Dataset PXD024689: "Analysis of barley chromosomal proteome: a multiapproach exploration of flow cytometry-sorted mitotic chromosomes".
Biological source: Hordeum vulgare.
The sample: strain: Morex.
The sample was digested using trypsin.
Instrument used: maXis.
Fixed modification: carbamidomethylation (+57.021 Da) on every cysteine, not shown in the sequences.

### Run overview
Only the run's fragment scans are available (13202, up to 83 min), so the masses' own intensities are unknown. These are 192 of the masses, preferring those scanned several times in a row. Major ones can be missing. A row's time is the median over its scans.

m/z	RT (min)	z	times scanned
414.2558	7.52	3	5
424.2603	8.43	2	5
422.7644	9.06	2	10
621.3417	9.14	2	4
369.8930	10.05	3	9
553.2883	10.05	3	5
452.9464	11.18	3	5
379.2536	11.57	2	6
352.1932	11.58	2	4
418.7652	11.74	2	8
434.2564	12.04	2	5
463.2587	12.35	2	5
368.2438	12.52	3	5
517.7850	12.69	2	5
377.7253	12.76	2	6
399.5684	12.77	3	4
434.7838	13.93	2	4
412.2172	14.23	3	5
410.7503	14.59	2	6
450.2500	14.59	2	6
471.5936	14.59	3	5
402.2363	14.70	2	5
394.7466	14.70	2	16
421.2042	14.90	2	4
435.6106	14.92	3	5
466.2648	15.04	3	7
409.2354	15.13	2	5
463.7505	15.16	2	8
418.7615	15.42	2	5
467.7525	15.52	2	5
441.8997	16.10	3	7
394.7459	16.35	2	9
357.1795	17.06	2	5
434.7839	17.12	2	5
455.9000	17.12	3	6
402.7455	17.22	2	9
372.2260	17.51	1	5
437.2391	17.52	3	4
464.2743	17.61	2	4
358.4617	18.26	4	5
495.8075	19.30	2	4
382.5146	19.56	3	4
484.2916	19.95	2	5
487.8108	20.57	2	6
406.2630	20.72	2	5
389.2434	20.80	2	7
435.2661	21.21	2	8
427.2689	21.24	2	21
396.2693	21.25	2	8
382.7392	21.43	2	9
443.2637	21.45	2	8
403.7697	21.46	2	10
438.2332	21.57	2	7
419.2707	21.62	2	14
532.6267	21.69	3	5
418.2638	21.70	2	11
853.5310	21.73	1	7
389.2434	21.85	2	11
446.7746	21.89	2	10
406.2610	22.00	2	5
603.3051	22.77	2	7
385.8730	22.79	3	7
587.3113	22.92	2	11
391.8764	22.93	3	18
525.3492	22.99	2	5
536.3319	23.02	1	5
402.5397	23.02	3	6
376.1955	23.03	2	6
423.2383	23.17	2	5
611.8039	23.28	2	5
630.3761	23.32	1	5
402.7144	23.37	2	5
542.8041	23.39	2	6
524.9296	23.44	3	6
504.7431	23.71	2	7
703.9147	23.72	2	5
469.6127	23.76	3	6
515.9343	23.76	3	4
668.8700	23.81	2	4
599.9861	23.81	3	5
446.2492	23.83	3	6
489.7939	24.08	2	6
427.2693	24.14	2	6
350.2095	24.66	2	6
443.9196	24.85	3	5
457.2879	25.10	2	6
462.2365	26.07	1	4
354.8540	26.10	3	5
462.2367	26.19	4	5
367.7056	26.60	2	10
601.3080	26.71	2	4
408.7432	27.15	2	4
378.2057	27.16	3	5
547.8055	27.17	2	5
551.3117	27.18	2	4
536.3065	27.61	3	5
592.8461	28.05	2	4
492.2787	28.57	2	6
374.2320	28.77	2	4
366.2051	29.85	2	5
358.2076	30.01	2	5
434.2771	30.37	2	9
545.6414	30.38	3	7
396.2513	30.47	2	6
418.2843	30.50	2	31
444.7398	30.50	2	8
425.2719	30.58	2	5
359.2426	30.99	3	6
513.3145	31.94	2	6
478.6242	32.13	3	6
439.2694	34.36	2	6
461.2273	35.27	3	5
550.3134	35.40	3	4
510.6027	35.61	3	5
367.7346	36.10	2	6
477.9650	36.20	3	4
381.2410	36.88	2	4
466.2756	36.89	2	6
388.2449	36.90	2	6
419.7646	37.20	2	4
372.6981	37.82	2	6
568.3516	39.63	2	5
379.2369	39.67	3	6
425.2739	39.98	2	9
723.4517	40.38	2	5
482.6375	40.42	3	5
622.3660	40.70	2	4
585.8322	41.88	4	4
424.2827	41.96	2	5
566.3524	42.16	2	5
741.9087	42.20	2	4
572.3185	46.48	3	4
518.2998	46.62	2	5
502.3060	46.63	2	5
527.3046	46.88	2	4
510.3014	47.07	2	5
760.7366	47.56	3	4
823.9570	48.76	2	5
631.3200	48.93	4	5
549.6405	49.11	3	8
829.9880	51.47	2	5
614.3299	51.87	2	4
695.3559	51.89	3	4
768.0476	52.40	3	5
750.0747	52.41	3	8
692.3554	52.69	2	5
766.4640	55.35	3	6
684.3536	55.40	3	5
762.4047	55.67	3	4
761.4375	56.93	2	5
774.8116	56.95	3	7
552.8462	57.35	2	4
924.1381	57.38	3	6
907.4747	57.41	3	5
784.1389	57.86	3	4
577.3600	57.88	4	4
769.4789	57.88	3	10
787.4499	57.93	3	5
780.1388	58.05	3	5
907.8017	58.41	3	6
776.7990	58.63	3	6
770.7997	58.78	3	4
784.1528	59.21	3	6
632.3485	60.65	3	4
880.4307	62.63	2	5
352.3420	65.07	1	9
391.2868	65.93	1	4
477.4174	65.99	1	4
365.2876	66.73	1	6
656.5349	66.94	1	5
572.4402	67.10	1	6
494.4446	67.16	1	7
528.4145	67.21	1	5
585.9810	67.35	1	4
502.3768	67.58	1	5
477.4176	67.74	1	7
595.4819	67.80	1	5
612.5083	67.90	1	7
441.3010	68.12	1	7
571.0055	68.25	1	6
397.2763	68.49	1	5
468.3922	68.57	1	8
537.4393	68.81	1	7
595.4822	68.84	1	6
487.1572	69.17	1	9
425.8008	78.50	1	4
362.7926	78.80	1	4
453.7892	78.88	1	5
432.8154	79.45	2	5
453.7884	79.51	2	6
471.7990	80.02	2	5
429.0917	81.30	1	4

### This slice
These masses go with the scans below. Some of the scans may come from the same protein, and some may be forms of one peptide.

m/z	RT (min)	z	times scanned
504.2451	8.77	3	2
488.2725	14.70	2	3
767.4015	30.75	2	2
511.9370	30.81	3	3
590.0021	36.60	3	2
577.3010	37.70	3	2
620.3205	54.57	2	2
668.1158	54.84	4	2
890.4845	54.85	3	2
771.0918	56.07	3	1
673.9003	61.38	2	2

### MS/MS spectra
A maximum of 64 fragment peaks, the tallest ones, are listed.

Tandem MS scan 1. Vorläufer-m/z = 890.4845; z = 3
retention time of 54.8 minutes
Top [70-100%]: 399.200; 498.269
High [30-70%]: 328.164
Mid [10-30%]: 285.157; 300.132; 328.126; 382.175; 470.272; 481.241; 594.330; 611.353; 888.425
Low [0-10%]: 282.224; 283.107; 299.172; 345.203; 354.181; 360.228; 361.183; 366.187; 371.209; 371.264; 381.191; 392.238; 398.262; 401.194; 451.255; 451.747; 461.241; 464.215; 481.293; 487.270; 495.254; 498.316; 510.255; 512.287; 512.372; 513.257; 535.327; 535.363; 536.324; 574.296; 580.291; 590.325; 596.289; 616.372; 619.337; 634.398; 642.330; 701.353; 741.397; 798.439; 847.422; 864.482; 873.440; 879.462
Peak annotations: int NAV at 285.157, int NNA at 300.132, b3 at 328.164, int VLF at 360.228, b4-H2O at 381.191, b4-NH3 at 382.175, b4 at 399.200, int QATY at 464.215, a5 at 470.272, b5-NH3 at 481.241, b5 at 498.269, y4 at 535.327, b6-NH3 at 594.330, b6 at 611.353, y5 at 634.398, b7-NH3 at 741.397, y7 at 864.482, b8 at 873.440
Plausible peptides: {"VNNAVLFDQATYDKLLTEVPKYK": "90%"}

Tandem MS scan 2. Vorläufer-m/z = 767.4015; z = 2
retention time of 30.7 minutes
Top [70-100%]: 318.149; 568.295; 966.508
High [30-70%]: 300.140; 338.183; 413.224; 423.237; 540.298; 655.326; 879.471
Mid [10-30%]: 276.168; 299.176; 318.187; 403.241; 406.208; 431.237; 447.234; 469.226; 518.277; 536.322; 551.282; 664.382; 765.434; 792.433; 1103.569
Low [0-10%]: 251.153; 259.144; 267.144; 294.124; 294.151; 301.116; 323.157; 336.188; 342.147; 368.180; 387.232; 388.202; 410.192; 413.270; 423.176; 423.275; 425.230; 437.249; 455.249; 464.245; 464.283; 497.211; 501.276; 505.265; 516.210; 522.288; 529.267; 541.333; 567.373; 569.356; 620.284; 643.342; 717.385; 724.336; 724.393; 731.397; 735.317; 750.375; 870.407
Peak annotations: int IH at 251.153, y2-NH3 at 259.144, y2 at 276.168, b3-H2O at 300.140, b3 at 318.149, int SIH at 338.183, a4 at 403.241, y3-NH3 at 406.208, b4-H2O at 413.224, y3 at 423.237, b4 at 431.237, y4 at 536.322, a5 at 540.298, b5 at 568.295, y11-H2O^2 at 643.342, b6 at 655.326, y5 at 664.382, y6 at 792.433, b8 at 870.407, y7 at 879.471, y8 at 966.508, y9 at 1103.569
Plausible peptides: {"MVSIHSSQQIFTR": "99%"}

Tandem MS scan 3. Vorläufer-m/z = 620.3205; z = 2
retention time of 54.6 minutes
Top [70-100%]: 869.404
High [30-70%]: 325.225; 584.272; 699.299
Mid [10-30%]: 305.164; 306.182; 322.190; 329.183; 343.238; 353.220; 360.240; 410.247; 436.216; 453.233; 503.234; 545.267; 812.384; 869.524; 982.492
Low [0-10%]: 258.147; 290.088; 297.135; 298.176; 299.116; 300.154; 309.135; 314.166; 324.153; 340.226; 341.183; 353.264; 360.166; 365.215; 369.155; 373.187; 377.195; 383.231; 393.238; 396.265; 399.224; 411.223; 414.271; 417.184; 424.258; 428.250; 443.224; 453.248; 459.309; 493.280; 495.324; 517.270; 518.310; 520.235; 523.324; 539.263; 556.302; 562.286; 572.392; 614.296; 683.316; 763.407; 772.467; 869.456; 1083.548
Peak annotations: b3 at 258.147, y2-NH3 at 305.164, y2 at 322.190, int GTLG at 329.183, b4-H2O at 353.220, int LGLD at 399.224, b5-H2O at 410.247, int GLDM at 417.184, b5 at 428.250, y3 at 453.233, b6-H2O at 523.324, y4 at 584.272, y5 at 699.299, y6 at 812.384, y7 at 869.404, y8 at 982.492, y9 at 1083.548
Plausible peptides: {"VGTLGLDMMFR": "99%"}

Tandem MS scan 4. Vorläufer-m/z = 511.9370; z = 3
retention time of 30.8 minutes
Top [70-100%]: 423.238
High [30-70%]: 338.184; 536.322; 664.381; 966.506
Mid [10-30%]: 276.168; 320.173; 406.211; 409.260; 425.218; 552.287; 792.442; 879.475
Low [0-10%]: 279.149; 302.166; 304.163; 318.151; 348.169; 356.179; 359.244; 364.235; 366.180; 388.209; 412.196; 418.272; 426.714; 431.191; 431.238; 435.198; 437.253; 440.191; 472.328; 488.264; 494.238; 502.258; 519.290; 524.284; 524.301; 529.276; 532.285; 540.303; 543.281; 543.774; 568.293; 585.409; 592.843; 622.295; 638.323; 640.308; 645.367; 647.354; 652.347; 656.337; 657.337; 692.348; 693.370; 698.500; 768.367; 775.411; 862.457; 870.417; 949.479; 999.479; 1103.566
Same neutral mass as scan 2, at another charge and at about the same time. Shared peaks include that scan's y2, y3, y4, y5, y6, y7, y8 and y9.
Peak annotations: y2 at 276.168, b3 at 318.151, int SIH-H2O at 320.173, int SIH at 338.184, y6-NH3^2 at 388.209, y3-NH3 at 406.211, y3 at 423.238, int SIHS at 425.218, int SSQQ at 431.191, b4 at 431.238, int VSIH at 437.253, int HSSQ at 440.191, y4 at 536.322, a5 at 540.303, y9-H2O^2 at 543.281, y9-NH3^2 at 543.774, y9^2 at 552.287, b5 at 568.293, y5-NH3 at 647.354, y11^2 at 652.347, y5 at 664.381, y12-NH3^2 at 693.370, y6-NH3 at 775.411, y6 at 792.442, b8 at 870.417, y7 at 879.475, y8-NH3 at 949.479, y8 at 966.506, y9 at 1103.566
Plausible peptides: {"MVSIHSSQQIFTR": "99%"}

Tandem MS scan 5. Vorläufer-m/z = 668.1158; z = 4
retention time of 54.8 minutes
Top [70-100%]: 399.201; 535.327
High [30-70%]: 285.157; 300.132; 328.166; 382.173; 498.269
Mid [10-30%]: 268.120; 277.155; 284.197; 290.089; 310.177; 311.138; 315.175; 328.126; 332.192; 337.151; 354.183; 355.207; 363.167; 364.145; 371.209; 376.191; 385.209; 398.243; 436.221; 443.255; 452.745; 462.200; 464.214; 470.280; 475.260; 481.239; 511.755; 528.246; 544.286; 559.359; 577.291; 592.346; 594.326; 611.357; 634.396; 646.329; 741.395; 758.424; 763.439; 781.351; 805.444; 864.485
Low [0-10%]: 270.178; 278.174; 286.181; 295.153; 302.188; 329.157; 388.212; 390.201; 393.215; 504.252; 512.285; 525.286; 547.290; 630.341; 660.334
Same neutral mass as scan 1, in a different charge state and at about the same time. Shared peaks include that scan's b3, b4, b5, b6, y4, y5 and y7.
Peak annotations: int AVL at 284.197, int NAV at 285.157, int NNA at 300.132, y2 at 310.177, b3-NH3 at 311.138, b3 at 328.166, a4 at 371.209, int LFD at 376.191, b4-NH3 at 382.173, int NAVL at 398.243, b4 at 399.201, int LTEV at 443.255, int FDQA at 462.200, int QATY at 464.214, int VLFD at 475.260, b5-NH3 at 481.239, b5 at 498.269, int LFDQ at 504.252, y4 at 535.327, b6-NH3 at 594.326, b6 at 611.357, y5 at 634.396, b7-NH3 at 741.395, b7 at 758.424, y6 at 763.439, y7 at 864.485
Plausible peptides: {"VNNAVLFDQATYDKLLTEVPKYK": "90%"}

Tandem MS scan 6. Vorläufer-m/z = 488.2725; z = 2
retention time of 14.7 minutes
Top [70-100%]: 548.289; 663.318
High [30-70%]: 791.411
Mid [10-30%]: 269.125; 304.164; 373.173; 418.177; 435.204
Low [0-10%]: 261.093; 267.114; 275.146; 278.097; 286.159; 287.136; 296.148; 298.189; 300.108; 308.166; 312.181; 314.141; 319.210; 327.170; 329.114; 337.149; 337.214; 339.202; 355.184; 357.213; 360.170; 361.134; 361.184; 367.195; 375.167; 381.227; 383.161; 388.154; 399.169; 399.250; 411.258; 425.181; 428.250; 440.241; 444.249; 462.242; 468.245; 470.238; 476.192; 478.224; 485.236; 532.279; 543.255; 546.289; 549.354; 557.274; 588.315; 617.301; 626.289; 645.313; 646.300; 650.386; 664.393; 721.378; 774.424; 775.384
Peak annotations: int ME at 261.093, y2-NH3 at 287.136, y2 at 304.164, int IKD at 357.213, y3-NH3 at 418.177, b4 at 428.250, y3 at 435.204, y4 at 548.289, y5-H2O at 645.313, y5 at 663.318, y6 at 791.411
Plausible peptides: {"AIKDLMER": "99%"}

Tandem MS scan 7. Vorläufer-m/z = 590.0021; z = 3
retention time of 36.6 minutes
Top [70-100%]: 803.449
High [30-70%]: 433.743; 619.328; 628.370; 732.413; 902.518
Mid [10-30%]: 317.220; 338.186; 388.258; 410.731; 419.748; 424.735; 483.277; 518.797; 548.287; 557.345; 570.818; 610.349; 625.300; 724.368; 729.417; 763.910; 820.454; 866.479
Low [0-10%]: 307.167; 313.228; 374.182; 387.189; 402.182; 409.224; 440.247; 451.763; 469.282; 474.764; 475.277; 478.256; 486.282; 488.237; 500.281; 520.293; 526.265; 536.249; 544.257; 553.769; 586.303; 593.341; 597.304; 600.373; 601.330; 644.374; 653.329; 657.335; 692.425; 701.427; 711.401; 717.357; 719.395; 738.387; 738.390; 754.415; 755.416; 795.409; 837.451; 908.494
Peak annotations: b3 at 313.228, y3 at 317.220, int THV at 338.186, int ASLD at 387.189, y4 at 388.258, int CAGL at 402.182, int THVA at 409.224, b8-H2O^2 at 424.735, b8^2 at 433.743, y9^2 at 451.763, b9-NH3^2 at 474.764, b9^2 at 483.277, b10^2 at 518.797, y10^2 at 520.293, y5 at 548.287, y11^2 at 570.818, a6 at 600.373, y6 at 619.328, b6 at 628.370, a7 at 701.427, b7 at 729.417, y7 at 732.413, y15^2 at 763.910, y8 at 803.449, y16^2 at 820.454, b8 at 866.479, y9 at 902.518
Plausible peptides: {"KIASLDTHVALACAGLK": "99%"}

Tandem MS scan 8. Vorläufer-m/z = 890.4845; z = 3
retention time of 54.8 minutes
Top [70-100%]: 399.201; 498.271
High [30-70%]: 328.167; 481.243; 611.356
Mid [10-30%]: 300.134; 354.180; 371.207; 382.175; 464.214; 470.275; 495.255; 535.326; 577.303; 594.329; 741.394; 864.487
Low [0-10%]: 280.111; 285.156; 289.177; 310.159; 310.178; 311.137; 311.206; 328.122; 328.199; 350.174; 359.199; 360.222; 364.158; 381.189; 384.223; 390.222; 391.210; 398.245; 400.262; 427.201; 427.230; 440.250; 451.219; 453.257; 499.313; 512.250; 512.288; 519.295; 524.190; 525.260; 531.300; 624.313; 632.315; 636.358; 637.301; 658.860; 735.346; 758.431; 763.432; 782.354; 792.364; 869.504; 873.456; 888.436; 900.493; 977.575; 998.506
Same precursor as scan 1 and at about the same time. Recurring here: scan 1's b3, b4, b5, b6, b8, y4 and y7.
Peak annotations: int NAV at 285.156, int NNA at 300.134, b3-H2O at 310.159, y2 at 310.178, b3-NH3 at 311.137, b3 at 328.167, a4 at 371.207, b4-H2O at 381.189, b4-NH3 at 382.175, int NAVL at 398.245, b4 at 399.201, a5 at 470.275, b5-NH3 at 481.243, b5 at 498.271, y4 at 535.326, b6-NH3 at 594.329, b6 at 611.356, b7-NH3 at 741.394, b7 at 758.431, y6 at 763.432, y7 at 864.487, b8 at 873.456, y8 at 977.575
Plausible peptides: {"VNNAVLFDQATYDKLLTEVPKYK": "95%"}

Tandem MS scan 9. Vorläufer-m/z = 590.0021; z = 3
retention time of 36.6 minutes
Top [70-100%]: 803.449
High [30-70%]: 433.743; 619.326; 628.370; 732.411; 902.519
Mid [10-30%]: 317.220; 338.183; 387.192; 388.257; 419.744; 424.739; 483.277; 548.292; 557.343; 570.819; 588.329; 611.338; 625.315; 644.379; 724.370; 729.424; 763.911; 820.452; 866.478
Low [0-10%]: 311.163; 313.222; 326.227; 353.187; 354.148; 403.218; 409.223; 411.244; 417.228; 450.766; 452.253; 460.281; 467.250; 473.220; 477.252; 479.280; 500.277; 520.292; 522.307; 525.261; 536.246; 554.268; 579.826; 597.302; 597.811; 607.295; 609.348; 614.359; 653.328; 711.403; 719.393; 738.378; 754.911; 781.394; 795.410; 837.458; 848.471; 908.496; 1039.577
Same precursor as scan 7 and at about the same time. The peaks in common include scan 7's y6, y7, y8, y9, y10^2, y11^2, y15^2 and y16^2.
Peak annotations: b3 at 313.222, y3 at 317.220, int THV at 338.183, int ASLD at 387.192, y4 at 388.257, int THVA at 409.223, b8-H2O^2 at 424.739, b8^2 at 433.743, b9^2 at 483.277, y10^2 at 520.292, y5 at 548.292, y11^2 at 570.819, b6-NH3 at 611.338, y6 at 619.326, b6 at 628.370, b7-H2O at 711.403, b7 at 729.424, y7 at 732.411, y15^2 at 763.911, y8 at 803.449, y16^2 at 820.452, b8-H2O at 848.471, b8 at 866.478, y9 at 902.519, y10 at 1039.577
Plausible peptides: {"KIASLDTHVALACAGLK": "99%"}

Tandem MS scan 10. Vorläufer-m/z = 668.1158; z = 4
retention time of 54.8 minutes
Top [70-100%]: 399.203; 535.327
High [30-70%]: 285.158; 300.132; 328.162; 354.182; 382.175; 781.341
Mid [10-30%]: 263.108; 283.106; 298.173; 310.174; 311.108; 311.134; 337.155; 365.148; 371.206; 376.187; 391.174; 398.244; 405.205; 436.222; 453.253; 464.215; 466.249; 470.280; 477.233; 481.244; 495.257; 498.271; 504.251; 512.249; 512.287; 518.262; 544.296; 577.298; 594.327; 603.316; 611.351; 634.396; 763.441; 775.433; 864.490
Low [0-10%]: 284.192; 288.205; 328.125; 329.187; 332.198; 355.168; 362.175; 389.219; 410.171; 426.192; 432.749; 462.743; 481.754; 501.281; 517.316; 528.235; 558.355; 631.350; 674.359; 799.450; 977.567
Same precursor as scan 5 and at about the same time. Shared peaks include that scan's b4, b5, b6, y2, y4, y5, y6 and y7.
Peak annotations: int NAV at 285.158, int NNA at 300.132, y2 at 310.174, b3-NH3 at 311.134, b3 at 328.162, a4 at 371.206, int LFD at 376.187, b4-NH3 at 382.175, int PKY at 389.219, int NAVL at 398.244, b4 at 399.203, y7^2 at 432.749, int QATY at 464.215, b5-NH3 at 481.244, b5 at 498.271, int LFDQ at 504.251, y4-H2O at 517.316, y4 at 535.327, b6-NH3 at 594.327, b6 at 611.351, y5 at 634.396, y6 at 763.441, y13^2 at 799.450, y7 at 864.490, y8 at 977.567
Plausible peptides: {"VNNAVLFDQATYDKLLTEVPKYK": "99%"}

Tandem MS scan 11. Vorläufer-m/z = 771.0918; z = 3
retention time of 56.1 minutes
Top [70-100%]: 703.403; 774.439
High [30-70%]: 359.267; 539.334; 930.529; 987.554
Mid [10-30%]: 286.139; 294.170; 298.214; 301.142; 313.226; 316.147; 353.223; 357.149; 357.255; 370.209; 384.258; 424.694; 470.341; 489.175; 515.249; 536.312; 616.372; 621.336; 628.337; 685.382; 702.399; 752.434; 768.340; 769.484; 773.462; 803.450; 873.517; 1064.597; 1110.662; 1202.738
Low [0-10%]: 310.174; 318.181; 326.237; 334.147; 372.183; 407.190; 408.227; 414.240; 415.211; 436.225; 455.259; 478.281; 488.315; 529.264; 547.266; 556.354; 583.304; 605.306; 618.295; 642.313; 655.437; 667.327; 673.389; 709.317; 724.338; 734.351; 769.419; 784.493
Peak annotations: int FIG at 318.181, y3 at 359.267, y4 at 488.315, y5 at 616.372, y6-H2O at 685.382, y6 at 703.403, b16^2 at 769.419, y7 at 774.439, y8 at 873.517, y9 at 930.529, y10 at 987.554
Plausible peptides: {"FAGAEIHPVAAFIGGVASQEVIK": "90%"}

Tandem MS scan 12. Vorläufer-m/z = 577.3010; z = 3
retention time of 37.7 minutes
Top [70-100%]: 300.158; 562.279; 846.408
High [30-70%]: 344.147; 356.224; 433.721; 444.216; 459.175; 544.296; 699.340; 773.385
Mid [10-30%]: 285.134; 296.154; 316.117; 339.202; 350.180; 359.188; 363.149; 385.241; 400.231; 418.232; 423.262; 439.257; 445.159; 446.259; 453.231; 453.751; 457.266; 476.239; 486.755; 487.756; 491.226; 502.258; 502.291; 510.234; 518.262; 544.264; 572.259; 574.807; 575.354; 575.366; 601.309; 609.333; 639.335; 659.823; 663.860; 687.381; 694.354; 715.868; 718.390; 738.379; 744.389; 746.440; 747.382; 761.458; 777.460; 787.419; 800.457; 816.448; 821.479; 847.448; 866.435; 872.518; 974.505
Peak annotations: b3 at 300.158, int DLD at 344.147, int DLDD at 459.175, y7^2 at 487.756, y8^2 at 544.296, y4 at 562.279, y5 at 699.340, y11^2 at 715.868, y12^2 at 773.385, y6 at 846.408, y7 at 974.505
Plausible peptides: {"AIDLDDIKFHQCVR": "99%"}

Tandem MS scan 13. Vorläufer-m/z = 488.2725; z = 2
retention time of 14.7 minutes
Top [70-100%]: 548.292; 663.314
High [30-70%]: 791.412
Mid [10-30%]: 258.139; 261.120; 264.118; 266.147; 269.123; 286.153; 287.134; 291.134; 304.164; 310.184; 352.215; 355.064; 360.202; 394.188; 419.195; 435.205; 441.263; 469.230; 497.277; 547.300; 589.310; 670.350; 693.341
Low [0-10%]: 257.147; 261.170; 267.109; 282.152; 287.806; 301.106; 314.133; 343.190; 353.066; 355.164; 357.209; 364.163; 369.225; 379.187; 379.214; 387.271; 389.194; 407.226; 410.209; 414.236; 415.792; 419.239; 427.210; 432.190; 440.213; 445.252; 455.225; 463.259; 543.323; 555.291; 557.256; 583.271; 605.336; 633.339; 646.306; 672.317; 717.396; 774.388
The same precursor as scan 6 and at about the same time. The peaks in common include that scan's y2, y3, y4, y5 and y6.
Peak annotations: y2-H2O at 286.153, y2-NH3 at 287.134, y2 at 304.164, y3 at 435.205, y4 at 548.292, y5 at 663.314, y6-NH3 at 774.388, y6 at 791.412
Plausible peptides: {"AIKDLMER": "99%"}

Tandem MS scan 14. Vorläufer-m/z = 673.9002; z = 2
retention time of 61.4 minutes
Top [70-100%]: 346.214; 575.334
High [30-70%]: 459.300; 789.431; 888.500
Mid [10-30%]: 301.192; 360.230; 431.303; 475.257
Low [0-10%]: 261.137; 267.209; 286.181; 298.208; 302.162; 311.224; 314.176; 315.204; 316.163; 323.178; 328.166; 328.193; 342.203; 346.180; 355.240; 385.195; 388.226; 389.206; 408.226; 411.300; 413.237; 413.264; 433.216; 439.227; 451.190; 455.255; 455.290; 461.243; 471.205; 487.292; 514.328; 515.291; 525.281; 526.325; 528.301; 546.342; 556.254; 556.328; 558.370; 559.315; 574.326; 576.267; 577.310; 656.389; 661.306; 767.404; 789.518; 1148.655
Peak annotations: b3 at 346.214, int VFL at 360.230, a4 at 431.303, b4 at 459.300, int FLVD at 475.257, b5 at 558.370, y5 at 575.334, y7 at 789.431, y8 at 888.500, y10 at 1148.655
Plausible peptides: {"VVFLVDVPVFGR": "90%"}

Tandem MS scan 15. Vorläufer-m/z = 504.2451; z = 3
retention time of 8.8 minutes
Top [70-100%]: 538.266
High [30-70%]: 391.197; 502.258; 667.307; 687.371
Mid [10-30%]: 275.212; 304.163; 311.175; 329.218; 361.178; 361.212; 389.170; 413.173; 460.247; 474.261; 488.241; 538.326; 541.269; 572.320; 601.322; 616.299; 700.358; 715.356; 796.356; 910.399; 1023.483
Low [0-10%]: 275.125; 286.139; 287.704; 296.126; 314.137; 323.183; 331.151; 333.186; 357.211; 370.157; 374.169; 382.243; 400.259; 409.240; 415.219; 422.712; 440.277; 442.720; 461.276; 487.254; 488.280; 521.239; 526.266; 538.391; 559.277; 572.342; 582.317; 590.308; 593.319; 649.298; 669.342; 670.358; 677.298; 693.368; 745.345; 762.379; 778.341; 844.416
Peak annotations: int HH at 275.125, y2 at 304.163, y3-NH3 at 374.169, int GGHH at 389.170, y3 at 391.197, b8^2 at 422.712, a5 at 460.247, b5 at 488.241, int HHLN at 502.258, y4-NH3 at 521.239, y4 at 538.266, b6 at 601.322, y10^2 at 649.298, y5 at 667.307, y6-H2O at 778.341, y6 at 796.356, b8 at 844.416, y7 at 910.399, y8 at 1023.483
Plausible peptides: {"VGGHHLNEEFSER": "99%"}

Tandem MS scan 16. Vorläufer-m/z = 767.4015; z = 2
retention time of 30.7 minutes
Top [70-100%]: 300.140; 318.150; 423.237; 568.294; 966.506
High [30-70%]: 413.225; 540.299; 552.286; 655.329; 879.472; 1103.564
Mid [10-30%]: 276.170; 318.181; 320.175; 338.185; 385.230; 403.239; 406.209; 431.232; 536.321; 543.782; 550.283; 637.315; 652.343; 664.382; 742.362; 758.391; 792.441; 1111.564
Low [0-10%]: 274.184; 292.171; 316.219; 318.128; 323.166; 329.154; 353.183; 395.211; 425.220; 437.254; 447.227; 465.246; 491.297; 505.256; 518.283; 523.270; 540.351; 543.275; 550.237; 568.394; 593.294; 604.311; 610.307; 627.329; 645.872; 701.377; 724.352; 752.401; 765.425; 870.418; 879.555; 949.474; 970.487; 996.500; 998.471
The same precursor as scan 2 and at about the same time. The peaks in common include scan 2's y2, y3, y4, y5, y6, y7, y8 and y9.
Peak annotations: y2 at 276.170, b3-H2O at 300.140, b3 at 318.150, int SIH-H2O at 320.175, int SIH at 338.185, a4 at 403.239, y3-NH3 at 406.209, b4-H2O at 413.225, y3 at 423.237, b4 at 431.232, int VSIH at 437.254, y4 at 536.321, a5 at 540.299, y9-H2O^2 at 543.275, b5-H2O at 550.283, y9^2 at 552.286, b5 at 568.294, a6 at 627.329, b6-H2O at 637.315, y11^2 at 652.343, b6 at 655.329, y5 at 664.382, b7-H2O at 724.352, b7 at 742.362, parent-H2O^2 at 758.391, y6 at 792.441, b8 at 870.418, y7 at 879.472, y8-NH3 at 949.474, y8 at 966.506, a9 at 970.487, b9 at 998.471, y9 at 1103.564, b10 at 1111.564
Plausible peptides: {"MVSIHSSQQIFTR": "99%"}

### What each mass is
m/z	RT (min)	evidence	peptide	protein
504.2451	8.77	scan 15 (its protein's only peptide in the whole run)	VGGHHLNEEFSER	Predicted protein (F2DXX0) (rests on one peptide)
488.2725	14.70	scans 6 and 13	AIKDLMER	40S ribosomal protein S25 (F2CW48)
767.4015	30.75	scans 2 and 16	MVSIHSSQQIFTR	40S ribosomal protein S25 (F2CW48)
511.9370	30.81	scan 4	MVSIHSSQQIFTR	40S ribosomal protein S25 (F2CW48)
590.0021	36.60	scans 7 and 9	KIASLDTHVALACAGLK	Proteasome subunit alpha type (A0A8I6YIU1)
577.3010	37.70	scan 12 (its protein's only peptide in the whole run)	AIDLDDIKFHQCVR	MHD domain-containing protein (A0A8I6Y0C6) (rests on one peptide)
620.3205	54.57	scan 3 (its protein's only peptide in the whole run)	VGTLGLDMMFR	glutamate--cysteine ligase (F2CQ67) (rests on one peptide)
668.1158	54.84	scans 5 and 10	VNNAVLFDQATYDKLLTEVPKYK	40S ribosomal protein S25 (F2CW48)
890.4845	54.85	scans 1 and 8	VNNAVLFDQATYDKLLTEVPKYK	40S ribosomal protein S25 (F2CW48)
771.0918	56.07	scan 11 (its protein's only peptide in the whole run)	FAGAEIHPVAAFIGGVASQEVIK	Predicted protein (F2CRX3) (rests on one peptide)
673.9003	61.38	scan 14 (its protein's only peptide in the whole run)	VVFLVDVPVFGR	Predicted protein (F2DED9) (rests on one peptide)

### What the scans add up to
- Scans 1, 2, 4, 5, 6, 8, 10, 13 and 16: 3 peptides of 40S ribosomal protein S25 (F2CW48). These scans cover residues 37-59, 80-87 and 92-104 of its 108 residues.